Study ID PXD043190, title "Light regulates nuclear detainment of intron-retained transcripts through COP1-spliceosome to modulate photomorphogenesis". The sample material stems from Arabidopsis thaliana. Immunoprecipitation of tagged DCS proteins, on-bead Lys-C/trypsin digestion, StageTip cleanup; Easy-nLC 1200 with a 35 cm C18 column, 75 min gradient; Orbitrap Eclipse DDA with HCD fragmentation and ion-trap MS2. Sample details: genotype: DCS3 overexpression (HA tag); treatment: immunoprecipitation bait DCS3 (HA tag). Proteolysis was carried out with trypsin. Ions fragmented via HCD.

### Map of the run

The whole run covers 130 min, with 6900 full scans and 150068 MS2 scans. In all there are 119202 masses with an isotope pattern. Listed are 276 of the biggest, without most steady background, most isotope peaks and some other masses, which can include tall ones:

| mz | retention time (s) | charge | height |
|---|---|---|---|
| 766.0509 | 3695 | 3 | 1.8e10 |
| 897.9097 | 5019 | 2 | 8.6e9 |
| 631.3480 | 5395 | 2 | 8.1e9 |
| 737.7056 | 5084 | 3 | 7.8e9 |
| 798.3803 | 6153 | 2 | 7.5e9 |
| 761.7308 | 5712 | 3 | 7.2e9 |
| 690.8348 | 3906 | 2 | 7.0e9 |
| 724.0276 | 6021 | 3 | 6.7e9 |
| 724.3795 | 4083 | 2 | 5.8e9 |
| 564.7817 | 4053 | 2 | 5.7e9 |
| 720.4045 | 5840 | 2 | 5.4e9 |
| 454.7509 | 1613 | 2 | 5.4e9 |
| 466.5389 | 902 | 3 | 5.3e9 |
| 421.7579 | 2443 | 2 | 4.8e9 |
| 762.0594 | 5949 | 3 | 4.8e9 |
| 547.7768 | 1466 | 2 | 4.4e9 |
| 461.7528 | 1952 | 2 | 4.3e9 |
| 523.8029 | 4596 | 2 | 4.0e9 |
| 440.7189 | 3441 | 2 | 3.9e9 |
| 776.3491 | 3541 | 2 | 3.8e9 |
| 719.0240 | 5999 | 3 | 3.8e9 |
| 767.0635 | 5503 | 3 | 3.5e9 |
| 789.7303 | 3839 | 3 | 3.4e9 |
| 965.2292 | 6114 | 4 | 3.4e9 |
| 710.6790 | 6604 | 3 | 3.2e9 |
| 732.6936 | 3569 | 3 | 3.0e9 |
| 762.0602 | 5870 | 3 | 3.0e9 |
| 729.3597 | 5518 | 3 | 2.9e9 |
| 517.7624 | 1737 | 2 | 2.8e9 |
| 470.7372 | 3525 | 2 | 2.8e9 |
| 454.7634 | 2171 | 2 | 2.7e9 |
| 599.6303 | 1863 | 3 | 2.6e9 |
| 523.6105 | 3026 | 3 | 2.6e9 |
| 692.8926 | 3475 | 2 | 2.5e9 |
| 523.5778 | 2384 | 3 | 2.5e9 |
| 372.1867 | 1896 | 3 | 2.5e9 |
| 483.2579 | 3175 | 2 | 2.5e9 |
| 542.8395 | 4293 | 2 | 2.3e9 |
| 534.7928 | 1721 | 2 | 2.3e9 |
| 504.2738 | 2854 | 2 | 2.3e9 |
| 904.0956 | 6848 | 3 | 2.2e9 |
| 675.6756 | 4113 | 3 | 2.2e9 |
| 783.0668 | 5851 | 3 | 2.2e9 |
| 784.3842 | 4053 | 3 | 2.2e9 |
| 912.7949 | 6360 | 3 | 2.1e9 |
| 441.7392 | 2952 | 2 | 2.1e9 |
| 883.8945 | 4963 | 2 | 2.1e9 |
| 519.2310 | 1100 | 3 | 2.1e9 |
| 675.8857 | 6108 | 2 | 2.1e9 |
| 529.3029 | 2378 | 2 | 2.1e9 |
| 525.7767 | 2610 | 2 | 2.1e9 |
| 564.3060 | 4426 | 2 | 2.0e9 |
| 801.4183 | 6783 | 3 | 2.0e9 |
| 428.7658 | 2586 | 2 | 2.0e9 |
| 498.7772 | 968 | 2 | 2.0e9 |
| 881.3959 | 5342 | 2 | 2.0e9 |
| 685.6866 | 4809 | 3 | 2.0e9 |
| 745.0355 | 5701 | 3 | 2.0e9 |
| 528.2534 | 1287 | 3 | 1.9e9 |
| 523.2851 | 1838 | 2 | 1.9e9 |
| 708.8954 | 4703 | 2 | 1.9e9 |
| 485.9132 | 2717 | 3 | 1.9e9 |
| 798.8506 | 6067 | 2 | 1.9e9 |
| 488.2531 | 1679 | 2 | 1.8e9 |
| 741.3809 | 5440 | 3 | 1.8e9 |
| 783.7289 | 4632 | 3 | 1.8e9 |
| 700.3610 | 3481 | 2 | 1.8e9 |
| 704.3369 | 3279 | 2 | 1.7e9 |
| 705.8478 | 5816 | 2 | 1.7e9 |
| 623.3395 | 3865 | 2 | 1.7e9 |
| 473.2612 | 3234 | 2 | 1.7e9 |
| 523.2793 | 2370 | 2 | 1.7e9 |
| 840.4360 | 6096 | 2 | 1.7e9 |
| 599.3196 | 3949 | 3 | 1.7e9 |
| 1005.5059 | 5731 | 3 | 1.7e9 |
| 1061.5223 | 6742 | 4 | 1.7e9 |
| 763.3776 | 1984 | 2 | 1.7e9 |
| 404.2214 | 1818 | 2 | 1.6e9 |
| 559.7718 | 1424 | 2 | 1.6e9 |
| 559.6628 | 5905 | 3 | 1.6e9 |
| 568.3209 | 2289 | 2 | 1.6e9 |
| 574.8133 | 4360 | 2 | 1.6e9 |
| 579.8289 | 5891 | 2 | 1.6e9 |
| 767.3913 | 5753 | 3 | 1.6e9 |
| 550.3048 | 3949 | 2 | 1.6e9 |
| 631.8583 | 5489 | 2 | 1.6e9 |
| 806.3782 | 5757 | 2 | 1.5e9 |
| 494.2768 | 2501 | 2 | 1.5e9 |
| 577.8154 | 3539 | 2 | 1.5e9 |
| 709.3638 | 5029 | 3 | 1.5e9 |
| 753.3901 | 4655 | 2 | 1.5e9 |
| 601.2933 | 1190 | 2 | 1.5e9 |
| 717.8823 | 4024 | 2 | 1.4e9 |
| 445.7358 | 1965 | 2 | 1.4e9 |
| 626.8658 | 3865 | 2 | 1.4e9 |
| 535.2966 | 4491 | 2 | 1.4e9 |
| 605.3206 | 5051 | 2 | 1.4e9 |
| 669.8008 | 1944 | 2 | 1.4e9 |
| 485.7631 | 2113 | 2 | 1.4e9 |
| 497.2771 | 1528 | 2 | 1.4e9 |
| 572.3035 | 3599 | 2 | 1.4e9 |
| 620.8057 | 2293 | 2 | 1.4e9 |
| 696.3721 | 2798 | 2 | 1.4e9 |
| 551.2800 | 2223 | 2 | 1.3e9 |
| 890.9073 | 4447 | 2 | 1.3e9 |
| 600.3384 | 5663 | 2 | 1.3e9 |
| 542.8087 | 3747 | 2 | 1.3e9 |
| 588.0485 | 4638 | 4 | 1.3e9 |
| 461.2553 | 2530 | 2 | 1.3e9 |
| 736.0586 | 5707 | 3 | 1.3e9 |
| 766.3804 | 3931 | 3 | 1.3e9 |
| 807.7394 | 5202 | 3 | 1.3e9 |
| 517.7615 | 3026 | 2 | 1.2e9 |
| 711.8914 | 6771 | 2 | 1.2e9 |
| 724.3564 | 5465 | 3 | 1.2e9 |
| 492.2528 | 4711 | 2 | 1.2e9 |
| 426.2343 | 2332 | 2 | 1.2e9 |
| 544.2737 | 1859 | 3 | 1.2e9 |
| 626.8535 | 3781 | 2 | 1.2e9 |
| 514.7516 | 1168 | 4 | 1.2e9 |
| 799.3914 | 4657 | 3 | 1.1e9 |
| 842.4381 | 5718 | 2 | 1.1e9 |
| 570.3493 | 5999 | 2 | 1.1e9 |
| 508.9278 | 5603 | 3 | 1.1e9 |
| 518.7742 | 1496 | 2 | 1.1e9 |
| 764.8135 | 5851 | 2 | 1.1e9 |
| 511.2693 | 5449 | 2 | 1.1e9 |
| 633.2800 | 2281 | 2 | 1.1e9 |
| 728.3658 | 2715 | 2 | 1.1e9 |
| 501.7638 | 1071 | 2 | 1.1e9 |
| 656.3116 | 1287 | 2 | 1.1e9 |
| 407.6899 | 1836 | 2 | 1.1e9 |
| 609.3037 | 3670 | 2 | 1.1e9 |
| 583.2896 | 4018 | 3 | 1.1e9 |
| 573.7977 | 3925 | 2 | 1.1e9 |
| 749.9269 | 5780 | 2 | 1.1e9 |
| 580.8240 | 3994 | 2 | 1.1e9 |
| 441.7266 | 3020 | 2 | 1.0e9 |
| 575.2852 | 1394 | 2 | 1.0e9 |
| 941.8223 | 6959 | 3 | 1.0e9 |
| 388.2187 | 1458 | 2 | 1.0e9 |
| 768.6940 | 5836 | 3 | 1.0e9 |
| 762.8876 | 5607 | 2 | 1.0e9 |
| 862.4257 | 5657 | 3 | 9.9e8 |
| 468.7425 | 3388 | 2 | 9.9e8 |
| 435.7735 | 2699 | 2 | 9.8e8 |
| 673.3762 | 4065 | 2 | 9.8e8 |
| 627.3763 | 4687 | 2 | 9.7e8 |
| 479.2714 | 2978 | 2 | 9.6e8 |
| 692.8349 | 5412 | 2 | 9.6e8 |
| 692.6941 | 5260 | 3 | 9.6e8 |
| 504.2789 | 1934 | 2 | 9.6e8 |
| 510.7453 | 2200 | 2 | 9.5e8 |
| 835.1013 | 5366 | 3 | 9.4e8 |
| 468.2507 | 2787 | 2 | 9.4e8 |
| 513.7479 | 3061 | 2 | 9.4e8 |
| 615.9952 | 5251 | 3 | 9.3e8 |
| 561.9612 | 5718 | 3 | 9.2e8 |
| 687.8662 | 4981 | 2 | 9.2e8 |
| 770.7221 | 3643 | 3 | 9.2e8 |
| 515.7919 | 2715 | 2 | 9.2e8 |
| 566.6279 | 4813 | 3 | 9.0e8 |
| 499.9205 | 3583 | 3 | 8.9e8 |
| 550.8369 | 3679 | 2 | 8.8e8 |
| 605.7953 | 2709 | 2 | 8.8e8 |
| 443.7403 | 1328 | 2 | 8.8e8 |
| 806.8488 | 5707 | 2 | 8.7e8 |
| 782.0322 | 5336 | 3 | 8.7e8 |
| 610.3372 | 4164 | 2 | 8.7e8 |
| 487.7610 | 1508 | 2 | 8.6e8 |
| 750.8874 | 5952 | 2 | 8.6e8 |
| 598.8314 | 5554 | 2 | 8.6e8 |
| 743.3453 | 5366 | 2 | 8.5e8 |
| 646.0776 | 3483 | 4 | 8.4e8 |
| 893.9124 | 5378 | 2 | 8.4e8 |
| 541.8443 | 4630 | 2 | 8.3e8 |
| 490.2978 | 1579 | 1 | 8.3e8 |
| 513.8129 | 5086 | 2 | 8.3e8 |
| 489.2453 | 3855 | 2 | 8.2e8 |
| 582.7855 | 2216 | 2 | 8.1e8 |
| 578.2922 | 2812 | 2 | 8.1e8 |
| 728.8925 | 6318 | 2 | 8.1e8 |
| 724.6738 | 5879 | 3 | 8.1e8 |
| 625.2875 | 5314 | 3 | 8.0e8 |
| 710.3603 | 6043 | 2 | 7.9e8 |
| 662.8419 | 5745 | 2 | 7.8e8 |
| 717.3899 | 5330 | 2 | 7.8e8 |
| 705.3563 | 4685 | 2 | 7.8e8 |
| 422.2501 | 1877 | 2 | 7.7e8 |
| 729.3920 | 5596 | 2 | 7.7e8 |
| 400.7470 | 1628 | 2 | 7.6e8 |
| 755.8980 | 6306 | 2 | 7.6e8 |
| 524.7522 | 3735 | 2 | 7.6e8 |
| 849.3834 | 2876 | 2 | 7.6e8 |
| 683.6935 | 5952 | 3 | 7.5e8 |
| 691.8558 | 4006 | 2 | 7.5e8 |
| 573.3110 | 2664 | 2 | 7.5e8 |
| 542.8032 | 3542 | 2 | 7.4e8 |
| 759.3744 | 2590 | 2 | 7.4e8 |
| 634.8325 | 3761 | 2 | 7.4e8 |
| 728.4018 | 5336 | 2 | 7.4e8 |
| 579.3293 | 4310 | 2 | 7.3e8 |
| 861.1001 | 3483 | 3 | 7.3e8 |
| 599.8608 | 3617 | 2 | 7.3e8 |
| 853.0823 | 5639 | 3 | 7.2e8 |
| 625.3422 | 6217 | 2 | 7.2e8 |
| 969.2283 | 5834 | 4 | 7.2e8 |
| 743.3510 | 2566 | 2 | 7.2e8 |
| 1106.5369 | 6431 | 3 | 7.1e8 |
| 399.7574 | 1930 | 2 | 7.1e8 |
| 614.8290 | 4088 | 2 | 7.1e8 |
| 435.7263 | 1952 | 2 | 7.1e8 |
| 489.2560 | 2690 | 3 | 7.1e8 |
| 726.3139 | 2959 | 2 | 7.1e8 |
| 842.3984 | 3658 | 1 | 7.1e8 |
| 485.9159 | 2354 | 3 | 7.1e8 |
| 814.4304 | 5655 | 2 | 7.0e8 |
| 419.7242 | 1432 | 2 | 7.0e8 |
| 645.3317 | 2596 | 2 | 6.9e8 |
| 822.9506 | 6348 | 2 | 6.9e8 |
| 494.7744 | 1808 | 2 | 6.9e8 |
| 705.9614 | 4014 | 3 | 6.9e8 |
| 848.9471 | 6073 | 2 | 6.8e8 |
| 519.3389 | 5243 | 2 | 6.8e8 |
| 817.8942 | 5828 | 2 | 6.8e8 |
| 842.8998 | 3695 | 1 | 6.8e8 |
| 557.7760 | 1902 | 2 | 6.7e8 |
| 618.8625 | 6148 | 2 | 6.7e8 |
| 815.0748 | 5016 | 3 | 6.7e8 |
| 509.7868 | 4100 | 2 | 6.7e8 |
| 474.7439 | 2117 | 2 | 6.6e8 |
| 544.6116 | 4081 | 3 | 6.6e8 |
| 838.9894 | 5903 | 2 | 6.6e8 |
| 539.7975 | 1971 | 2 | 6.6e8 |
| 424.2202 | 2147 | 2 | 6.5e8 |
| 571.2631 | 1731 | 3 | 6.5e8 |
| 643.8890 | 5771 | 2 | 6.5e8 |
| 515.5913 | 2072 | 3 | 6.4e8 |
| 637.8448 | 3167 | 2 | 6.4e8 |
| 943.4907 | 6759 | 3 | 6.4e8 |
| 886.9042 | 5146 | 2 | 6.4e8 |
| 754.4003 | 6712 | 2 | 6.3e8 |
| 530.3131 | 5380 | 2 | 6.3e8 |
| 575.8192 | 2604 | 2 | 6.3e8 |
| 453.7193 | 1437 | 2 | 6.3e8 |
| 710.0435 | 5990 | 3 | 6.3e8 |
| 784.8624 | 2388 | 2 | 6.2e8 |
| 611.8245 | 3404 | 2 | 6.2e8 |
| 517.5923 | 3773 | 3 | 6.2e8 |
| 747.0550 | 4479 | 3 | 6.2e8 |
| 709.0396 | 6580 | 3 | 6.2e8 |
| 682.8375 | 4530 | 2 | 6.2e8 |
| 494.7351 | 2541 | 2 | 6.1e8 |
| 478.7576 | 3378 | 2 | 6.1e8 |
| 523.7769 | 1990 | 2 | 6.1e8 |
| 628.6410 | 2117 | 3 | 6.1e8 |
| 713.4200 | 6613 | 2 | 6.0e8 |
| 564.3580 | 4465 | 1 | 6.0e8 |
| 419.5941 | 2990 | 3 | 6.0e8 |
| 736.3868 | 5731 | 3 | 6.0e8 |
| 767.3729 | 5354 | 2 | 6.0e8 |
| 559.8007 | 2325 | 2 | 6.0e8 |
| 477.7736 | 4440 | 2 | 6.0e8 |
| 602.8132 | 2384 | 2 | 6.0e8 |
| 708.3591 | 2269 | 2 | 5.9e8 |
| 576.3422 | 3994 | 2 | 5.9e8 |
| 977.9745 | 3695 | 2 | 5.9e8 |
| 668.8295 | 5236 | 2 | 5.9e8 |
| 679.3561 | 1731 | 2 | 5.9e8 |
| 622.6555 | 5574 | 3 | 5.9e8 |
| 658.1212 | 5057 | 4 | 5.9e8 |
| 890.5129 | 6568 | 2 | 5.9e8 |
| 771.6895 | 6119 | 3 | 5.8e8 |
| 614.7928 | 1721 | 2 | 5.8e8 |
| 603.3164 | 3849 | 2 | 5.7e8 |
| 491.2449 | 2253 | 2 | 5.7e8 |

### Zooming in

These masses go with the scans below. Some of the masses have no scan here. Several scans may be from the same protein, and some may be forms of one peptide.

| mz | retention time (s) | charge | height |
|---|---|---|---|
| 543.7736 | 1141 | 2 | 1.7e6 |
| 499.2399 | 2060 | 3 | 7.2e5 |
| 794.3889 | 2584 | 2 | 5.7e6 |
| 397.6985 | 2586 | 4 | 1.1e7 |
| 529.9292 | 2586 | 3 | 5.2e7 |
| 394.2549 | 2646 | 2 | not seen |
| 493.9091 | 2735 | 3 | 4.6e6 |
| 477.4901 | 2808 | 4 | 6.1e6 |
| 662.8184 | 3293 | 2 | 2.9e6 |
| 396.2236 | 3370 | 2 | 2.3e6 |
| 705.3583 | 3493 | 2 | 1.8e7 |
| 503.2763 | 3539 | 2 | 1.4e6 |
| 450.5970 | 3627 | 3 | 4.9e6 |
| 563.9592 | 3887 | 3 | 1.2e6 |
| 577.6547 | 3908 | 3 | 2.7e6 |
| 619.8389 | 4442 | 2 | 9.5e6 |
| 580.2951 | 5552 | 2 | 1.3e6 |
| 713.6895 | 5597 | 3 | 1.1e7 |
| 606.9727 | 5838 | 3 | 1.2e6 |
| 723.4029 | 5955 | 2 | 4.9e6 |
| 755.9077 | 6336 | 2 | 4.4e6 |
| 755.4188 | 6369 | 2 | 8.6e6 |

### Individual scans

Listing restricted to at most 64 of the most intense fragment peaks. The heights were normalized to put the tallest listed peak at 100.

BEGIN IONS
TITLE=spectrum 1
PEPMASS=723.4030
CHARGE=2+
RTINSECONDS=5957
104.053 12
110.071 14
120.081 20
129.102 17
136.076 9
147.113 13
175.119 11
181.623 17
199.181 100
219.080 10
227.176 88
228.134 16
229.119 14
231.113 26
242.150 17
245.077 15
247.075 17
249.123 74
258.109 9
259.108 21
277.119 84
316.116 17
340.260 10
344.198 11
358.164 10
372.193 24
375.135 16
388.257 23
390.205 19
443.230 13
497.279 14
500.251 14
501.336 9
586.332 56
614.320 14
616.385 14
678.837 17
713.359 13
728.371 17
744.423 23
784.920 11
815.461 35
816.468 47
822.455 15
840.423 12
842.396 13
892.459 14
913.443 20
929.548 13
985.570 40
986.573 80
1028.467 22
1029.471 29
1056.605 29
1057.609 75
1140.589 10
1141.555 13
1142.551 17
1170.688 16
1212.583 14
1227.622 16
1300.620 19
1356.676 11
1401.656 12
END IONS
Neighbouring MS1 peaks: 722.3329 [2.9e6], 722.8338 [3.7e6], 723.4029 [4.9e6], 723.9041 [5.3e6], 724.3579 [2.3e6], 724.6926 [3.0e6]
ID: EFIAGLAENIGLAK
ID confidence: high
Assigned peaks: {"147.113": "y1", "388.257": "y4", "501.336": "y5", "744.423": "y7", "815.461": "y8", "985.570": "y10", "1056.605": "y11", "277.119": "b2", "390.205": "b3", "129.102": "y1-18", "259.108": "b2-18", "372.193": "b3-18", "443.230": "b4-18", "500.251": "b5-18", "249.123": "a2", "242.150": "int. IAG", "120.081": "immonium F"}
Apparently also in the isolation window: ILILDEATSALDAESEHNVK, charge 3, m/z 723.37; its peaks: b2 227.176, b3 340.260, y6 713.359, y7 842.396, y8 913.443, y9 1028.467, y10 1141.555, y11 1212.583

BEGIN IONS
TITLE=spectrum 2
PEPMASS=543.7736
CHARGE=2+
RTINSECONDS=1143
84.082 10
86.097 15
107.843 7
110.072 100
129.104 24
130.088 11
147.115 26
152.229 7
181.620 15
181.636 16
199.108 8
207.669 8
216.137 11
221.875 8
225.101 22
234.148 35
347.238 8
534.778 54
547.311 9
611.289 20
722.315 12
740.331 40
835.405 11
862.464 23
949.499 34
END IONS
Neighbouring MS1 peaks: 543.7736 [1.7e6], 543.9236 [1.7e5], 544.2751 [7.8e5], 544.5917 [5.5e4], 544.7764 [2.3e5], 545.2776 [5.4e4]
ID: HSESVAELSK
ID confidence: high
Assigned peaks: {"147.115": "y1", "234.148": "y2", "347.238": "y3", "547.311": "y5", "862.464": "y8", "949.499": "y9", "225.101": "b2", "611.289": "b6", "740.331": "b7", "129.104": "y1-18", "130.088": "y1-17", "216.137": "y2-18", "722.315": "b7-18", "835.405": "b8-18", "534.778": "parent-18(2+)", "84.082": "immonium K-17", "86.097": "immonium L/I", "110.072": "immonium H"}

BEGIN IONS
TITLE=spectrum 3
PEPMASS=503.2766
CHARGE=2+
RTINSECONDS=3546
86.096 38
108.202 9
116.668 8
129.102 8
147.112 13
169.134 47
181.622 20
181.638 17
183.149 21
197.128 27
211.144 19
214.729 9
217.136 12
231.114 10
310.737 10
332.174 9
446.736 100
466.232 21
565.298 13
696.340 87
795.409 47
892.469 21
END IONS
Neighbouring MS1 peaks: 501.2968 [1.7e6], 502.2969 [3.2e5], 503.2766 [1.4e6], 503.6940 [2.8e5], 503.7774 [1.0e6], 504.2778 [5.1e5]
ID: LPVMVMSTK
ID confidence: high
Assigned peaks: {"147.112": "y1", "466.232": "y4", "565.298": "y5", "696.340": "y6", "795.409": "y7", "892.469": "y8", "446.736": "y8(2+)", "211.144": "b2", "129.102": "y1-18", "183.149": "a2", "169.134": "int. PV-28", "197.128": "int. PV", "231.114": "int. VM", "86.096": "immonium L/I"}

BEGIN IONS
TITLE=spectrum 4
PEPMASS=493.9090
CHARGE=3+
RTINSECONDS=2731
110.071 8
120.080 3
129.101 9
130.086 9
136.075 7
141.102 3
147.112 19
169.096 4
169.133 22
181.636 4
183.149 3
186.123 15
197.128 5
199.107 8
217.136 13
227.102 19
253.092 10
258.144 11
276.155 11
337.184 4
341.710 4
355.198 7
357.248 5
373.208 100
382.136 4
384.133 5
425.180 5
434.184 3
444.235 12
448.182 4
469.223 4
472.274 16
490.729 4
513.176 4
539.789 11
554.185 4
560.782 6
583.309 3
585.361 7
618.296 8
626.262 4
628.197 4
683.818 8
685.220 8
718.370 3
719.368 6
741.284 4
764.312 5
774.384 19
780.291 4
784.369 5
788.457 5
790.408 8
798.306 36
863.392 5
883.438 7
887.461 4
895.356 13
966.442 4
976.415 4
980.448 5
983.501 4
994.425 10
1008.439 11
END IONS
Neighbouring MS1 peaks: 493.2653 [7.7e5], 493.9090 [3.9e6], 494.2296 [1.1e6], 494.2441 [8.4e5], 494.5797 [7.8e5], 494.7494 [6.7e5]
ID: LMDHEDGPLVPEK
ID confidence: high
Assigned peaks: {"147.112": "y1", "276.155": "y2", "373.208": "y3", "472.274": "y4", "585.361": "y5", "341.710": "y6(2+)", "983.501": "y9", "560.782": "y10(2+)", "618.296": "y11(2+)", "683.818": "y12(2+)", "626.262": "b5", "741.284": "b6", "798.306": "b7", "895.356": "b8", "448.182": "b8(2+)", "1008.439": "b9", "129.101": "y1-18", "130.086": "y1-17", "258.144": "y2-18", "355.198": "y3-18", "780.291": "b7-18", "217.136": "a2", "980.448": "a9", "169.133": "int. VP-28", "197.128": "int. VP", "199.107": "int. PE-28", "227.102": "int. PE", "253.092": "int. DH", "382.136": "int. DHE", "384.133": "int. MDH", "513.176": "int. MDHE", "110.071": "immonium H"}

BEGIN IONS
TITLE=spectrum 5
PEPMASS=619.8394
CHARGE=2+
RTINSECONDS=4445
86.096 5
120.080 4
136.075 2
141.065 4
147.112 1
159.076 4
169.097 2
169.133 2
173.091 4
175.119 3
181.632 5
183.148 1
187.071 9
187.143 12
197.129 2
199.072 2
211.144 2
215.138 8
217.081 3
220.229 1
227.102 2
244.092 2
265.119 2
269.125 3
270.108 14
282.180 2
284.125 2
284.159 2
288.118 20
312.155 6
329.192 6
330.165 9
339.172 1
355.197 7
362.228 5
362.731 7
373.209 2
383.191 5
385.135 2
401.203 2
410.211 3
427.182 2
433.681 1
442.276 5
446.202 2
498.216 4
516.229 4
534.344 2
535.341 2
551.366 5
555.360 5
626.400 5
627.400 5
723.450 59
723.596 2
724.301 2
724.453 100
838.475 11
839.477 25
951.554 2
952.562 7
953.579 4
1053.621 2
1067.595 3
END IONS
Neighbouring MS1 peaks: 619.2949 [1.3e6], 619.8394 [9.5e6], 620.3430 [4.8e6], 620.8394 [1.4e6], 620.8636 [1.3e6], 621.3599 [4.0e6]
ID: ADTLDPALLRPG
ID confidence: high
Assigned peaks: {"173.091": "y2", "329.192": "y3", "442.276": "y4", "555.360": "y5", "626.400": "y6", "723.450": "y7", "362.228": "y7(2+)", "838.475": "y8", "951.554": "y9", "187.071": "b2", "288.118": "b3", "401.203": "b4", "516.229": "b5", "270.108": "b3-18", "383.191": "b4-18", "498.216": "b5-18", "159.076": "a2", "373.209": "a4", "282.180": "int. PAL", "284.125": "int. DPA", "312.155": "int. DTL-18", "330.165": "int. DTL", "551.366": "int. PALLR", "86.096": "immonium L/I"}

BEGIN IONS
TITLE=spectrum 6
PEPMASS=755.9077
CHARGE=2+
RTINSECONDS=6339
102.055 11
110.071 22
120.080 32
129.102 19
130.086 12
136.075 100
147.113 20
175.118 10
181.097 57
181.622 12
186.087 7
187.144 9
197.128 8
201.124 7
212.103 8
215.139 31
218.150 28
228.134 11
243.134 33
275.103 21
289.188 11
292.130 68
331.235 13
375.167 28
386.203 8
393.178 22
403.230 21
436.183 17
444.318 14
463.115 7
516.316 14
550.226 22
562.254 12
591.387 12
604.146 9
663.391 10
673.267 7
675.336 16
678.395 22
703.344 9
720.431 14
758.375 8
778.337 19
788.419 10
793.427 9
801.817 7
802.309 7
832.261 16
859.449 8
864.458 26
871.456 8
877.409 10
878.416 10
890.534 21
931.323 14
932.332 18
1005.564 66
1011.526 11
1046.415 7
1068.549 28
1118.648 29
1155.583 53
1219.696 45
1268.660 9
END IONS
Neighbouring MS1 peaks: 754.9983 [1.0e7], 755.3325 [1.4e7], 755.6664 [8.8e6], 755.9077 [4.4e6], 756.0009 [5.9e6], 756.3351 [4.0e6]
ID: YQTLN[+0.9840]GIEFLLAK
ID confidence: high
Assigned peaks: {"147.113": "y1", "218.150": "y2", "331.235": "y3", "444.318": "y4", "591.387": "y5", "720.431": "y6", "890.534": "y8", "1005.564": "y9", "1118.648": "y10", "1219.696": "y11", "292.130": "b2", "393.178": "b3", "129.102": "y1-18", "130.086": "y1-17", "201.124": "y2-17", "275.103": "b2-17", "375.167": "b3-18", "187.144": "int. TL-28", "197.128": "int. TL-18", "215.139": "int. TL", "243.134": "int. IE", "102.055": "immonium E", "120.080": "immonium F", "136.075": "immonium Y"}

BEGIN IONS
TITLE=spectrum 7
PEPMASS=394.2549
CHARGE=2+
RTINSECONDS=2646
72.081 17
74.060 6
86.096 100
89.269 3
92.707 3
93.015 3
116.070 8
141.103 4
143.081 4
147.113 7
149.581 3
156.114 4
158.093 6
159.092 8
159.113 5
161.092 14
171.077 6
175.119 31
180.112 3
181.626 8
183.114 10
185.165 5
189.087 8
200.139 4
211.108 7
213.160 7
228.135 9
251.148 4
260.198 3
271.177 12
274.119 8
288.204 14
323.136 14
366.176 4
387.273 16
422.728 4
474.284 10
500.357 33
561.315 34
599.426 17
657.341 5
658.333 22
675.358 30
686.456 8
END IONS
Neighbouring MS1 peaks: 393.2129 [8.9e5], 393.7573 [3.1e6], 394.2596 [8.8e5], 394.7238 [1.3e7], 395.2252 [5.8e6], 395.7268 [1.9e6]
ID: TSVIVLR
ID confidence: high
Assigned peaks: {"175.119": "y1", "288.204": "y2", "387.273": "y3", "500.357": "y4", "599.426": "y5", "686.456": "y6", "189.087": "b2", "158.093": "y1-17", "271.177": "y2-17", "171.077": "b2-18", "74.060": "a1", "161.092": "a2", "185.165": "int. VI-28", "213.160": "int. VI", "72.081": "immonium V", "86.096": "immonium L/I"}

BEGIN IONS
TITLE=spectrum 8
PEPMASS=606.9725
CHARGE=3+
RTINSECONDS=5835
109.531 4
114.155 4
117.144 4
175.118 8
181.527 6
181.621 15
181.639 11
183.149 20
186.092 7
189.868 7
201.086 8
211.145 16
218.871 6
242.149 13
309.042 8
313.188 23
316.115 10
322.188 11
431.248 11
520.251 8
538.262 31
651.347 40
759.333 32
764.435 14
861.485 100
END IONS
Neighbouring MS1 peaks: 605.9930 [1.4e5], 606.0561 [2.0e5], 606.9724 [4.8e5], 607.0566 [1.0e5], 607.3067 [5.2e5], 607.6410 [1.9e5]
ID: IQAMAEDAQPLLSEFR
ID confidence: high
Assigned peaks: {"175.118": "y1", "322.188": "y2", "538.262": "y4", "651.347": "y5", "764.435": "y6", "861.485": "y7", "431.248": "y7(2+)", "242.149": "b2", "313.188": "b3", "759.333": "b7", "520.251": "y4-18", "183.149": "int. PL-28", "201.086": "int. AE", "211.145": "int. PL", "316.115": "int. AED"}

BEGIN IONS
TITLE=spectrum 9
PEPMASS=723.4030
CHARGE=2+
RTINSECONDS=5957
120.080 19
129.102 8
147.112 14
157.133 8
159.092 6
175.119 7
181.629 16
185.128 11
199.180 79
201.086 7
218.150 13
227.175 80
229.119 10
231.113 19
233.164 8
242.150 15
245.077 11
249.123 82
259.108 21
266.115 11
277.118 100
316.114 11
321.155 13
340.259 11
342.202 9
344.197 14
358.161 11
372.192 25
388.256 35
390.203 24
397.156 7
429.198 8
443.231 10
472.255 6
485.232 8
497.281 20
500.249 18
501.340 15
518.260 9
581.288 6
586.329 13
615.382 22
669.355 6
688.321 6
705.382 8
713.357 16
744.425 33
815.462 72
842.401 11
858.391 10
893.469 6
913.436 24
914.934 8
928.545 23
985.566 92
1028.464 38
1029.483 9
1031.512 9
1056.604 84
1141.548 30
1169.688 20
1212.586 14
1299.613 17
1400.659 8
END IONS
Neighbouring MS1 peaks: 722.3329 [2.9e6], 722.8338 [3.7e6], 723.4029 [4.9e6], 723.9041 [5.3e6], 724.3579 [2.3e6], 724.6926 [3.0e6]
Same precursor as scan 1 and at about the same time. Shared peaks include that scan's b3, y1, y4, y5, y7, y8, y10 and y11.
ID: EFIAGLAENIGLAK
ID confidence: high
Assigned peaks: {"147.112": "y1", "218.150": "y2", "388.256": "y4", "501.340": "y5", "615.382": "y6", "744.425": "y7", "815.462": "y8", "928.545": "y9", "985.566": "y10", "1056.604": "y11", "1169.688": "y12", "277.118": "b2", "390.203": "b3", "518.260": "b5", "129.102": "y1-18", "259.108": "b2-18", "372.192": "b3-18", "443.231": "b4-18", "500.249": "b5-18", "249.123": "a2", "157.133": "int. IA-28", "185.128": "int. IA", "201.086": "int. AE", "242.150": "int. IAG", "120.080": "immonium F"}
Apparently also in the isolation window: ILILDEATSALDAESEHNVK, charge 3, m/z 723.37; its peaks: b2 227.175, b3 340.259, y4 497.281, y6 713.357, y7 842.401, y8 913.436, y9 1028.464, y10 1141.548, y11 1212.586, y12 1299.613, y13 1400.659

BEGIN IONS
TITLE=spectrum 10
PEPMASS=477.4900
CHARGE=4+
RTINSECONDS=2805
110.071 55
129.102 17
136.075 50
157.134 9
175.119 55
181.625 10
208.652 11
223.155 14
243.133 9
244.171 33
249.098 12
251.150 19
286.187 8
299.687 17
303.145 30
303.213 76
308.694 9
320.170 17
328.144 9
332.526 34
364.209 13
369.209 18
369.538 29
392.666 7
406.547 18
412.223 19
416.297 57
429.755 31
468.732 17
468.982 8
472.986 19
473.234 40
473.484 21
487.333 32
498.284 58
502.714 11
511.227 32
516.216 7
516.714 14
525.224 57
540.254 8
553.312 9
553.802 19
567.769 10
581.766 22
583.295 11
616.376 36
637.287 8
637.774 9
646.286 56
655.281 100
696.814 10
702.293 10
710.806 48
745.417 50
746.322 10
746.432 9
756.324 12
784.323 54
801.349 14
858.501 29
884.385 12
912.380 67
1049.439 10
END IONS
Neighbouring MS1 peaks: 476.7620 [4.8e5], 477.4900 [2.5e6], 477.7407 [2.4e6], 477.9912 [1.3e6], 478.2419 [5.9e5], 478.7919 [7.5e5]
ID: YRYGDEQHLEEALKR
ID confidence: high
Assigned peaks: {"175.119": "y1", "303.213": "y2", "416.297": "y3", "208.652": "y3(2+)", "487.333": "y4", "244.171": "y4(2+)", "616.376": "y5", "308.694": "y5(2+)", "745.417": "y6", "858.501": "y7", "429.755": "y7(2+)", "498.284": "y8(2+)", "332.526": "y8(3+)", "320.170": "b2", "540.254": "b4", "655.281": "b5", "328.144": "b5(2+)", "784.323": "b6", "392.666": "b6(2+)", "912.380": "b7", "1049.439": "b8", "525.224": "b8(2+)", "581.766": "b9(2+)", "646.286": "b10(2+)", "710.806": "b11(2+)", "746.322": "b12(2+)", "286.187": "y2-17", "299.687": "y5-18(2+)", "364.209": "y6-18(2+)", "553.312": "y9-18(2+)", "553.802": "y9-17(2+)", "303.145": "b2-17", "516.216": "b8-18(2+)", "516.714": "b8-17(2+)", "637.287": "b10-18(2+)", "637.774": "b10-17(2+)", "702.293": "b11-17(2+)", "756.324": "a6", "884.385": "a7", "472.986": "parent-18(4+)", "473.234": "parent-17(4+)", "223.155": "int. HL-28", "243.133": "int. LE", "251.150": "int. HL", "110.071": "immonium H", "136.075": "immonium Y", "473.484": "parent-17(4+) M+1"}

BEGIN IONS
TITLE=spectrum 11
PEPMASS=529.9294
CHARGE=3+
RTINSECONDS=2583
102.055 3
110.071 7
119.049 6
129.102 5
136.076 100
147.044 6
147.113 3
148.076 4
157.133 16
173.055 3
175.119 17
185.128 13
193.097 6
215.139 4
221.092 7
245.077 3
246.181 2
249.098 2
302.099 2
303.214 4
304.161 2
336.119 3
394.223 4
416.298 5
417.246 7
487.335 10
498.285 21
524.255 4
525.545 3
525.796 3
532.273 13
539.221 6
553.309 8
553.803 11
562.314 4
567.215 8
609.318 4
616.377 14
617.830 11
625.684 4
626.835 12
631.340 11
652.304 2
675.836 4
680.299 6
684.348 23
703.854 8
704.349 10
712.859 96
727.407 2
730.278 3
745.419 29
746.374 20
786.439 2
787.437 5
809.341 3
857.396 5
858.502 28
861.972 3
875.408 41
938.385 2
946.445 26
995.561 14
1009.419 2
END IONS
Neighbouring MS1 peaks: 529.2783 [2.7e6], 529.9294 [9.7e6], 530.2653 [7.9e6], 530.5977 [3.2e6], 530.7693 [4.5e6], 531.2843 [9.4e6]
Against scan 10, the neutral mass is about 319.16 Da lighter. The peaks in common include scan 10's y1, y2, y3, y4, y5, y6, y7 and y8(2+). Shifted by that mass: that scan's b4 to 221.092 (b2 here), b5 to 336.119 (b3 here), b8 to 730.278 (b6 here).
ID: YGDEQHLEEALKR
ID confidence: high
Assigned peaks: {"175.119": "y1", "303.214": "y2", "416.298": "y3", "487.335": "y4", "616.377": "y5", "745.419": "y6", "858.502": "y7", "995.561": "y8", "498.285": "y8(2+)", "562.314": "y9(2+)", "626.835": "y10(2+)", "684.348": "y11(2+)", "712.859": "y12(2+)", "221.092": "b2", "336.119": "b3", "730.278": "b6", "727.407": "y6-18", "553.309": "y9-18(2+)", "553.803": "y9-17(2+)", "617.830": "y10-18(2+)", "675.836": "y11-17(2+)", "703.854": "y12-18(2+)", "704.349": "y12-17(2+)", "193.097": "a2", "524.255": "parent-17(3+)", "173.055": "int. GD", "245.077": "int. DE", "302.099": "int. GDE", "102.055": "immonium E", "110.071": "immonium H", "136.076": "immonium Y"}
Apparently also in the isolation window: LAEDVDLER, charge 2, m/z 530.27; its peaks: b2 185.128, y2 304.161, y3 417.246, y4 532.273, y5 631.340, y7 875.408, y8 946.445

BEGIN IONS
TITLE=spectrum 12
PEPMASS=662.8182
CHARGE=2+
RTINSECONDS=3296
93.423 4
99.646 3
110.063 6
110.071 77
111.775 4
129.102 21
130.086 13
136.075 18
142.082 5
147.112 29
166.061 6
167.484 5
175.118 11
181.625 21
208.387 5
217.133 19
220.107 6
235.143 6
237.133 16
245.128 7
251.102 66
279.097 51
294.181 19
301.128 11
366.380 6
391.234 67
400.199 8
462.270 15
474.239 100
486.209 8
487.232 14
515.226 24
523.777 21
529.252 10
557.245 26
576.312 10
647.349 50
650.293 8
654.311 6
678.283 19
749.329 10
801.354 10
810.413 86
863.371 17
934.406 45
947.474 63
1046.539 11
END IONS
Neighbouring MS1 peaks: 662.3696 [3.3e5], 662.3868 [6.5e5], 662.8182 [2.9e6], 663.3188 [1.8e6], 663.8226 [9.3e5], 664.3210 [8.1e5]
ID: DYVHYANAPFK
ID confidence: high
Assigned peaks: {"147.112": "y1", "294.181": "y2", "391.234": "y3", "462.270": "y4", "576.312": "y5", "647.349": "y6", "810.413": "y7", "947.474": "y8", "474.239": "y8(2+)", "1046.539": "y9", "523.777": "y9(2+)", "279.097": "b2", "515.226": "b4", "678.283": "b5", "749.329": "b6", "863.371": "b7", "934.406": "b8", "129.102": "y1-18", "130.086": "y1-17", "251.102": "a2", "487.232": "a4", "650.293": "a5", "654.311": "parent-17(2+)", "217.133": "int. PF-28", "237.133": "int. VH", "245.128": "int. PF", "301.128": "int. HY", "400.199": "int. YVH", "486.209": "int. HYAN", "110.071": "immonium H", "136.075": "immonium Y"}

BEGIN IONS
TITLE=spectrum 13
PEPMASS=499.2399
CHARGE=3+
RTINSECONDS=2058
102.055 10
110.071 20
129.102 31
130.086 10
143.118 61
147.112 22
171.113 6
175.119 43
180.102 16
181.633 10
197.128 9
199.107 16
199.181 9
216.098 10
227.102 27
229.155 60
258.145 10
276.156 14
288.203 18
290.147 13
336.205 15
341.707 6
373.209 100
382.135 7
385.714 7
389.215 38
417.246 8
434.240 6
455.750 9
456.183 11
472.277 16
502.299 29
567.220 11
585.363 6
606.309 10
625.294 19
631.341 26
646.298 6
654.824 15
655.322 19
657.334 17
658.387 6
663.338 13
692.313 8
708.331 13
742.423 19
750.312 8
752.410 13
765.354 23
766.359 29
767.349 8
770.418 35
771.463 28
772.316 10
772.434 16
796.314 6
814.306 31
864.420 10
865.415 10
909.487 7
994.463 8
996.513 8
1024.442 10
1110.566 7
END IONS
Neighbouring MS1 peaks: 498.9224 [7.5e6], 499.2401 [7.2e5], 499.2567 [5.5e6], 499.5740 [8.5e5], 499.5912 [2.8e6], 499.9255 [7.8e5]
Against scan 4, this peptide measures about 15.99 Da heavier. Shared peaks include that scan's y1, y2, y3, y4, y5 and y6(2+). Shifted by that mass, divided by the ion's charge: that scan's b7 to 814.306, b8(2+) to 456.183, b9 to 1024.442.
ID: LM[+15.9949]DHEDGPLVPEK
ID confidence: high
Assigned peaks: {"147.112": "y1", "276.156": "y2", "373.209": "y3", "472.277": "y4", "585.363": "y5", "341.707": "y6(2+)", "814.306": "b7", "456.183": "b8(2+)", "1024.442": "b9", "129.102": "y1-18", "130.086": "y1-17", "258.145": "y2-18", "197.128": "b2-64", "750.312": "b7-64", "382.135": "int. DHE", "102.055": "immonium E", "110.071": "immonium H"}
Apparently also in the isolation window: VVHQEGDVEIVDR, charge 3, m/z 498.92; its peaks: y1 175.119, y2 290.147, b3 336.205, y3 389.215, y4 502.299, y5 631.341, b7 765.354, b8 864.420

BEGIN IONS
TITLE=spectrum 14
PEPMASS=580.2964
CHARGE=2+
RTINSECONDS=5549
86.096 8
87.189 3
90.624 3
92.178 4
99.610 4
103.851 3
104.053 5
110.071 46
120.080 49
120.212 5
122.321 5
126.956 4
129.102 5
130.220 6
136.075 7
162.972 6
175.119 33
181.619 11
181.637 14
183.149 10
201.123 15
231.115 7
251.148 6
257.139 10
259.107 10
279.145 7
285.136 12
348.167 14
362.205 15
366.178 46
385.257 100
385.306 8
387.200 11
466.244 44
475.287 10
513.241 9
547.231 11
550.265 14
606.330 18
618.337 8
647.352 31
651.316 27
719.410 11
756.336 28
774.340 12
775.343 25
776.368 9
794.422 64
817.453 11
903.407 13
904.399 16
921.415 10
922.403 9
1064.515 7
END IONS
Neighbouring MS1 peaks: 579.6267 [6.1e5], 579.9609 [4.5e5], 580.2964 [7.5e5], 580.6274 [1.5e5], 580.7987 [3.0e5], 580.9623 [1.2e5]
ID: DLHFFDPLR
ID confidence: high
Assigned peaks: {"175.119": "y1", "385.257": "y3", "647.352": "y5", "794.422": "y6", "466.244": "y7(2+)", "366.178": "b3", "775.343": "b6", "348.167": "b3-18", "201.123": "a2", "257.139": "int. HF-28", "285.136": "int. HF", "547.231": "int. HFFD", "86.096": "immonium L/I", "110.071": "immonium H", "120.080": "immonium F"}

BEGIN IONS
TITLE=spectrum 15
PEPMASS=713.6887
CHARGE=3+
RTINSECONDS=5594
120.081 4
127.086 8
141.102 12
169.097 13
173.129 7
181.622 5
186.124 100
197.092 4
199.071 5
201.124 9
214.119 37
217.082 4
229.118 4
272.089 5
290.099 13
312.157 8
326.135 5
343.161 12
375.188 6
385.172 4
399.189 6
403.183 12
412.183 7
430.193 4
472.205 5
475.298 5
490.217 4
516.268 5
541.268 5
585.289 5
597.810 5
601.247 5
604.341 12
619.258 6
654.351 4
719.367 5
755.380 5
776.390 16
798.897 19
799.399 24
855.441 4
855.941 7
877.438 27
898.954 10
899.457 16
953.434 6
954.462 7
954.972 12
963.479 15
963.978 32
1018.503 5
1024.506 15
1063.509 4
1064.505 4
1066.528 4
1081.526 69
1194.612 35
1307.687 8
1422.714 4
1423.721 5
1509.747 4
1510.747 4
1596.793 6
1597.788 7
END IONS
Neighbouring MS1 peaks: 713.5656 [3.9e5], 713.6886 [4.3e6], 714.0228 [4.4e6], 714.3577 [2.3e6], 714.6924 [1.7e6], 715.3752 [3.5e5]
ID: NVESISSDILGFTGDEATRK
ID confidence: high
Assigned peaks: {"475.298": "y4", "604.341": "y5", "719.367": "y6", "776.390": "y7", "877.438": "y8", "1024.506": "y9", "1081.526": "y10", "541.268": "y10(2+)", "1194.612": "y11", "597.810": "y11(2+)", "1307.687": "y12", "654.351": "y12(2+)", "1422.714": "y13", "1509.747": "y14", "755.380": "y14(2+)", "1596.793": "y15", "798.897": "y15(2+)", "855.441": "y16(2+)", "898.954": "y17(2+)", "963.479": "y18(2+)", "214.119": "b2", "343.161": "b3", "430.193": "b4", "1063.509": "y10-18", "1064.505": "y10-17", "954.972": "y18-17(2+)", "197.092": "b2-17", "326.135": "b3-17", "412.183": "b4-18", "186.124": "a2", "173.129": "int. SI-28", "199.071": "int. ES-18", "201.124": "int. SI", "217.082": "int. ES", "229.118": "int. VE", "272.089": "int. SSD-18", "290.099": "int. SSD", "375.188": "int. SISS", "403.183": "int. ISSD", "120.081": "immonium F", "799.399": "y15(2+) M+1", "855.941": "y16(2+) M+1", "899.457": "y17(2+) M+1", "963.978": "y18(2+) M+1", "1423.721": "y13 M+1", "1510.747": "y14 M+1", "1597.788": "y15 M+1"}

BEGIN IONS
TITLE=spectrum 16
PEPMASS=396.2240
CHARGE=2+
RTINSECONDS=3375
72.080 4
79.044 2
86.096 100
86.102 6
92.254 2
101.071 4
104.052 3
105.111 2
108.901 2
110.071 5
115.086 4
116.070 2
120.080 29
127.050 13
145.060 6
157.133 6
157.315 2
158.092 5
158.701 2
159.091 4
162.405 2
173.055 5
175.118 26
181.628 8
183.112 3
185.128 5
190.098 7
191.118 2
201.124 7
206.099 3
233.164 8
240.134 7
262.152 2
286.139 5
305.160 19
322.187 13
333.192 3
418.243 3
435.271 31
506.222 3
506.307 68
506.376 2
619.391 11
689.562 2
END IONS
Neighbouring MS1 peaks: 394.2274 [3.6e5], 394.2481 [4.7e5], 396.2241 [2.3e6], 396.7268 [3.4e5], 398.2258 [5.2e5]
ID: GDIAIFR
ID confidence: fairly high
Assigned peaks: {"175.118": "y1", "322.187": "y2", "435.271": "y3", "506.307": "y4", "619.391": "y5", "173.055": "b2", "286.139": "b3", "158.092": "y1-17", "305.160": "y2-17", "418.243": "y3-17", "145.060": "a2", "157.133": "int. IA-28", "185.128": "int. IA", "86.096": "immonium L/I", "120.080": "immonium F"}

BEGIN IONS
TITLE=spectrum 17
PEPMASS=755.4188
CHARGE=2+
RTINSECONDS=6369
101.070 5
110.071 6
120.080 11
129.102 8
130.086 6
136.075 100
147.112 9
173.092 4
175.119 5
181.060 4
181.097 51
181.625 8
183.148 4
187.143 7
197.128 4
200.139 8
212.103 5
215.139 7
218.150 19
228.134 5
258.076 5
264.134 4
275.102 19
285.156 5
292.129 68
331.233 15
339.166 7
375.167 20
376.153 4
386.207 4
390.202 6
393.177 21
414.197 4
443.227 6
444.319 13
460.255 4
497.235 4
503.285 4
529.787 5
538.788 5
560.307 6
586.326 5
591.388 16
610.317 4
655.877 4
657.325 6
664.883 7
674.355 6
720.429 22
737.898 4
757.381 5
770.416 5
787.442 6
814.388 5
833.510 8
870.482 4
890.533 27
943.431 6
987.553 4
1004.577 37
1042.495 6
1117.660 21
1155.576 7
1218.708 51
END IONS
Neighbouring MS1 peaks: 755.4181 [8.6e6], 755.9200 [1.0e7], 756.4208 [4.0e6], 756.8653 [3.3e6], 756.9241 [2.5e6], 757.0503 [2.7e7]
Against scan 6, this peptide measures about 0.98 Da lighter. Recurring here: that scan's b3, y1, y2, y3, y4, y5, y6 and y8. Shifted by that mass: that scan's y9 to 1004.577, y10 to 1117.660, y11 to 1218.708.
ID: YQTLNGIEFLLAK
ID confidence: high
Assigned peaks: {"147.112": "y1", "218.150": "y2", "331.233": "y3", "444.319": "y4", "591.388": "y5", "720.429": "y6", "833.510": "y7", "890.533": "y8", "1004.577": "y9", "1117.660": "y10", "1218.708": "y11", "292.129": "b2", "393.177": "b3", "129.102": "y1-18", "130.086": "y1-17", "200.139": "y2-18", "987.553": "y9-17", "664.883": "y12-18(2+)", "275.102": "b2-17", "375.167": "b3-18", "376.153": "b3-17", "264.134": "a2", "187.143": "int. TL-28", "197.128": "int. TL-18", "215.139": "int. TL", "228.134": "int. LN", "285.156": "int. LNG", "390.202": "int. IEF", "414.197": "int. NGIE", "503.285": "int. IEFL", "101.070": "immonium Q", "120.080": "immonium F", "136.075": "immonium Y"}

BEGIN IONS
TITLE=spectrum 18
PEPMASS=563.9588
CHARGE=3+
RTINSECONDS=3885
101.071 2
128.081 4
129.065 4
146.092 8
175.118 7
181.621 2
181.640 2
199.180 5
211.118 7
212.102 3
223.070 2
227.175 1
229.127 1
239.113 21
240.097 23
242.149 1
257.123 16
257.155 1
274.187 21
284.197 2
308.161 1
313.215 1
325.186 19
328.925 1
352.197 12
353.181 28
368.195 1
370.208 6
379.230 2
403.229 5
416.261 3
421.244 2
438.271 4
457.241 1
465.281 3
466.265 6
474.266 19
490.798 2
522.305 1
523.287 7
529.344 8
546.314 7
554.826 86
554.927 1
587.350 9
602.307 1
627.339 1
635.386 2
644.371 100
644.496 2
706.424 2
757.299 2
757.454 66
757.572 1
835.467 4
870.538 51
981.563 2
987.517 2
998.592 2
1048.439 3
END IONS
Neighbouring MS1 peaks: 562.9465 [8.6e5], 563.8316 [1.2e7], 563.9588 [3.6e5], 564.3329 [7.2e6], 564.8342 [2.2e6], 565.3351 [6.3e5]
ID: TSGKDITDDDIIQLR
ID confidence: high
Assigned peaks: {"175.118": "y1", "416.261": "y3", "529.344": "y4", "757.454": "y6", "379.230": "y6(2+)", "602.307": "b6", "1048.439": "b10", "101.071": "immonium Q"}

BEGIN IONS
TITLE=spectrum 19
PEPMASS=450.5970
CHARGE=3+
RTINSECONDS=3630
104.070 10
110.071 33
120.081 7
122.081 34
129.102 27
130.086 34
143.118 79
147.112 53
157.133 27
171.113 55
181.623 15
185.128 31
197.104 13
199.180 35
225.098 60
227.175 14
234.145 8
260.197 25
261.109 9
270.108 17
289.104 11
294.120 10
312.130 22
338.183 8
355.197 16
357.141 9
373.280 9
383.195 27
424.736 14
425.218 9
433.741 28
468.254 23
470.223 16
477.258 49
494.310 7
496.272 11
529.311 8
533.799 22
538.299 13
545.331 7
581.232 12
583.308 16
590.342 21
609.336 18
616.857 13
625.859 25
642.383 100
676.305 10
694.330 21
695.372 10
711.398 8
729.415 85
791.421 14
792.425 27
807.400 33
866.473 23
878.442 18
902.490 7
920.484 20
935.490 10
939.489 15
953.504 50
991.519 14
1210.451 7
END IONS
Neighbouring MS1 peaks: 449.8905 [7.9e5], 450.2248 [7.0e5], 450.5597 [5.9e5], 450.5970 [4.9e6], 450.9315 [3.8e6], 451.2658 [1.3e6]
ID: VALISHSPGDIIK
ID confidence: high
Assigned peaks: {"147.112": "y1", "260.197": "y2", "373.280": "y3", "545.331": "y5", "642.383": "y6", "729.415": "y7", "866.473": "y8", "433.741": "y8(2+)", "953.504": "y9", "477.258": "y9(2+)", "533.799": "y10(2+)", "590.342": "y11(2+)", "625.859": "y12(2+)", "171.113": "b2", "129.102": "y1-18", "130.086": "y1-17", "711.398": "y7-18", "424.736": "y8-18(2+)", "935.490": "y9-18", "468.254": "y9-18(2+)", "616.857": "y12-18(2+)", "143.118": "a2", "157.133": "int. AL-28", "185.128": "int. AL", "197.104": "int. SH-28", "199.180": "int. LI-28", "225.098": "int. SH", "227.175": "int. LI", "270.108": "int. PGD", "294.120": "int. SHS-18", "312.130": "int. SHS", "338.183": "int. ISH", "357.141": "int. SPGD", "383.195": "int. PGDI", "425.218": "int. ISHS", "110.071": "immonium H"}

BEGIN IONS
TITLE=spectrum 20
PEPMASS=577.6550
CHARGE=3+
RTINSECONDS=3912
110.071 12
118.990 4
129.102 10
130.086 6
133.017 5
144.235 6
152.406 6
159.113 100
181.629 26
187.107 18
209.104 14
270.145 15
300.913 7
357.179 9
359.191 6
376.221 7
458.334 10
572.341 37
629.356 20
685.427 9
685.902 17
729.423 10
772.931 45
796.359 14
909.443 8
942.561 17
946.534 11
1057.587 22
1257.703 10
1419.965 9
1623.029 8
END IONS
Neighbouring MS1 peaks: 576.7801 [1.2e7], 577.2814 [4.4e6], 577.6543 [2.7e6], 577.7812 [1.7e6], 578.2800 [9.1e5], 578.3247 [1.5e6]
ID: SVSSISIDEKLPVQTK
ID confidence: high
Assigned peaks: {"376.221": "y3", "572.341": "y5", "685.427": "y6", "942.561": "y8", "1057.587": "y9", "1257.703": "y11", "629.356": "y11(2+)", "685.902": "y12(2+)", "729.423": "y13(2+)", "772.931": "y14(2+)", "187.107": "b2", "129.102": "y1-18", "130.086": "y1-17", "359.191": "y3-17", "159.113": "a2"}

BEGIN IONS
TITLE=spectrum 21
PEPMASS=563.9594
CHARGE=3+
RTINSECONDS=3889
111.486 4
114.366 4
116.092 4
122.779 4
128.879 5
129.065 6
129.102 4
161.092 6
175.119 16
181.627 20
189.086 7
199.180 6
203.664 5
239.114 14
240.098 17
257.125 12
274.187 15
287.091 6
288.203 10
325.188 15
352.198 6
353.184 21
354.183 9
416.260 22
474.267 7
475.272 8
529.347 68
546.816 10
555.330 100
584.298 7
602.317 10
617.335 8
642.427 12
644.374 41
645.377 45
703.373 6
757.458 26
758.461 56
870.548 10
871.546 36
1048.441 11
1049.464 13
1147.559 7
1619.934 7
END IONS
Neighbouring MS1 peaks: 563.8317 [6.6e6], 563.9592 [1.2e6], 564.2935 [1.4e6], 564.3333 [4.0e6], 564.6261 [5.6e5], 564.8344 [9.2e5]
Same precursor as scan 18 and at about the same time. The peaks in common include scan 18's b6, b10, y1, y3, y4 and y6.
ID: TSGKDITDDDIIQLR
ID confidence: high
Assigned peaks: {"175.119": "y1", "288.203": "y2", "416.260": "y3", "529.347": "y4", "642.427": "y5", "757.458": "y6", "189.086": "b2", "602.317": "b6", "703.373": "b7", "1048.441": "b10", "584.298": "b6-18", "161.092": "a2"}

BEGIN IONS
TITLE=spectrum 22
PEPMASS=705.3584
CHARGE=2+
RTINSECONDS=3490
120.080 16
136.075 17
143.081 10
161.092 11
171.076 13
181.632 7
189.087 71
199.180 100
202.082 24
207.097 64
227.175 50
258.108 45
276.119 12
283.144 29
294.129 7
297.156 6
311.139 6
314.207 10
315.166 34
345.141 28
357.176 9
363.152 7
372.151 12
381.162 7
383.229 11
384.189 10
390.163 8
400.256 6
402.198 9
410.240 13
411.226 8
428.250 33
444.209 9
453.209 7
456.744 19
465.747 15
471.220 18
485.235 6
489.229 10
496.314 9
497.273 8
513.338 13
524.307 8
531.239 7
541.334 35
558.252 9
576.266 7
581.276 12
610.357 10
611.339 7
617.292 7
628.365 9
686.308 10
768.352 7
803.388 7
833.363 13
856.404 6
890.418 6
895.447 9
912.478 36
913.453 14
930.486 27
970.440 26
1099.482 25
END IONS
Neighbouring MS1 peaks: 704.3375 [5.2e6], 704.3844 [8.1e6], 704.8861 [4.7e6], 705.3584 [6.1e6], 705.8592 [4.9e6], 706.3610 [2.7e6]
ID: LISNLSTNSVSSTS
ID confidence: high
Assigned peaks: {"207.097": "y2", "294.129": "y3", "381.162": "y4", "227.175": "b2", "314.207": "b3", "428.250": "b4", "541.334": "b5", "628.365": "b6", "930.486": "b9", "189.087": "y2-18", "276.119": "y3-18", "363.152": "y4-18", "410.240": "b4-18", "411.226": "b4-17", "524.307": "b5-17", "610.357": "b6-18", "611.339": "b6-17", "912.478": "b9-18", "199.180": "a2", "400.256": "a4", "513.338": "a5", "202.082": "int. SN", "297.156": "int. ISN-18", "315.166": "int. ISN", "390.163": "int. STNS", "402.198": "int. SNLS"}

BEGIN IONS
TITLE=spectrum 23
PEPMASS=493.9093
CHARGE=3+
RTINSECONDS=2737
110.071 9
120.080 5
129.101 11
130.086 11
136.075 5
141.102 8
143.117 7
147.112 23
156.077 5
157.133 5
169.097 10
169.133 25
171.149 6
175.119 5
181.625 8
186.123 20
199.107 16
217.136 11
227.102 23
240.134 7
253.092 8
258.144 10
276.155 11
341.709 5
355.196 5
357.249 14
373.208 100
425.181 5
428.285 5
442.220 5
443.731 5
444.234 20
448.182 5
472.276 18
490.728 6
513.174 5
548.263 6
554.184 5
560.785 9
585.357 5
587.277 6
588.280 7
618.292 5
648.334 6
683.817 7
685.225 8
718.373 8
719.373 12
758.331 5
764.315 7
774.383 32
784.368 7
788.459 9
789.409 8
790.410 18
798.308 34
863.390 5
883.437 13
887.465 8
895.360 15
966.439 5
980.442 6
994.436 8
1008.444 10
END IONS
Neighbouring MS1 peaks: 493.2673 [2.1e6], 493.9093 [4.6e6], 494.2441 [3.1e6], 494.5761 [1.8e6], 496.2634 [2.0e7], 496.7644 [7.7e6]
The same precursor as scan 4 and at about the same time. Shared peaks include scan 4's y2, y3, y4, y5, y6(2+), y10(2+), y11(2+) and y12(2+).
ID: LMDHEDGPLVPEK
ID confidence: high
Assigned peaks: {"147.112": "y1", "276.155": "y2", "373.208": "y3", "472.276": "y4", "585.357": "y5", "341.709": "y6(2+)", "560.785": "y10(2+)", "618.292": "y11(2+)", "683.817": "y12(2+)", "798.308": "b7", "895.360": "b8", "448.182": "b8(2+)", "1008.444": "b9", "129.101": "y1-18", "130.086": "y1-17", "258.144": "y2-18", "355.196": "y3-18", "217.136": "a2", "980.442": "a9", "199.107": "int. PE-28", "227.102": "int. PE", "253.092": "int. DH", "513.174": "int. MDHE", "110.071": "immonium H"}

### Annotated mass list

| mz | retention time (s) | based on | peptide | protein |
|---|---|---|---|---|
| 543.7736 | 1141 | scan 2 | HSESVAELSK | Phosphoribosylformylglycinamidine synthase (Q56Y19) |
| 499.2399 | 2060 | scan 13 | LM[+15.9949]DHEDGPLVPEK | At4g18030 |
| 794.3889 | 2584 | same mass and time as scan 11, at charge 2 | YGDEQHLEEALKR | APE1 (A0A384KYJ2) |
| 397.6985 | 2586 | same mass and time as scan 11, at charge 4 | YGDEQHLEEALKR | APE1 (A0A384KYJ2) |
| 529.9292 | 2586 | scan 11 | YGDEQHLEEALKR | APE1 (A0A384KYJ2) |
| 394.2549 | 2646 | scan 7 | TSVIVLR | RER3 |
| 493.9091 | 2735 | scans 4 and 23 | LMDHEDGPLVPEK | At4g18030 |
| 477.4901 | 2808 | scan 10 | YRYGDEQHLEEALKR | APE1 (A0A384KYJ2) |
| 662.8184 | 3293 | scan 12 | DYVHYANAPFK | At4g18030 |
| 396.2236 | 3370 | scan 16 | GDIAIFR | At4g18030 |
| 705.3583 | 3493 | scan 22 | LISNLSTNSVSSTS | APE1 (A0A384KYJ2) |
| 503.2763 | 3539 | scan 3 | LPVMVMSTK | hypothetical protein (A0A7G2E7B3) |
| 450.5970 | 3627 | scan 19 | VALISHSPGDIIK | BCE2 |
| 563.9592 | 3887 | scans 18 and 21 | TSGKDITDDDIIQLR | Phosphoribosylformylglycinamidine synthase (Q56Y19) |
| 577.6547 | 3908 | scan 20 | SVSSISIDEKLPVQTK | hypothetical protein (A0A7G2E7B3) |
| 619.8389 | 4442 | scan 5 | ADTLDPALLRPG | RPT3 |
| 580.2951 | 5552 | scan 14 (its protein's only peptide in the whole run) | DLHFFDPLR | F4M15.4 (rests on one peptide) |
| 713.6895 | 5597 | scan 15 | NVESISSDILGFTGDEATRK | TGD2 |
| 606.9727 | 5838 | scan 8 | IQAMAEDAQPLLSEFR | TGD2 |
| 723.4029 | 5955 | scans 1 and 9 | EFIAGLAENIGLAK | Phosphoribosylformylglycinamidine synthase (Q56Y19) |
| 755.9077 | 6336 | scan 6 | YQTLN[+0.9840]GIEFLLAK | RER3 |
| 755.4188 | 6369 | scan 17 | YQTLNGIEFLLAK | RER3 |

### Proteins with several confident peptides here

- Scans 1, 2, 9, 18 and 21: 3 peptides of Phosphoribosylformylglycinamidine synthase (At2g43235, Q56Y19). These scans cover residues 256-270, 322-335 and 366-375 of its 437 residues.
- Scans 3 and 20: 2 peptides of hypothetical protein (AT9943_LOCUS5496, A0A7G2E7B3). These scans cover residues 714-729 and 981-989 of its 1043 residues.
- Scans 4, 12, 13, 16 and 23: 3 peptides of Probable methyltransferase PMT14 (At4g18030, Q94EJ6). These scans cover residues 147-157, 350-356 and 582-594 of its 621 residues.
- Scans 6, 7 and 17: 2 peptides of Protein RETICULATA-RELATED 3, chloroplastic (RER3, Q9C9Z2). These scans cover residues 274-286 and 295-301 of its 337 residues.
- Scans 8 and 15: 2 peptides of Protein TRIGALACTOSYLDIACYLGLYCEROL 2, chloroplastic (TGD2, Q9LTR2). These scans cover residues 283-298 and 349-368 of its 381 residues.
- Scans 10, 11 and 22: 3 peptides of APE1 (AXX17_At5g36010, A0A384KYJ2). These scans cover residues 180-194 and 273-286 of its 286 residues.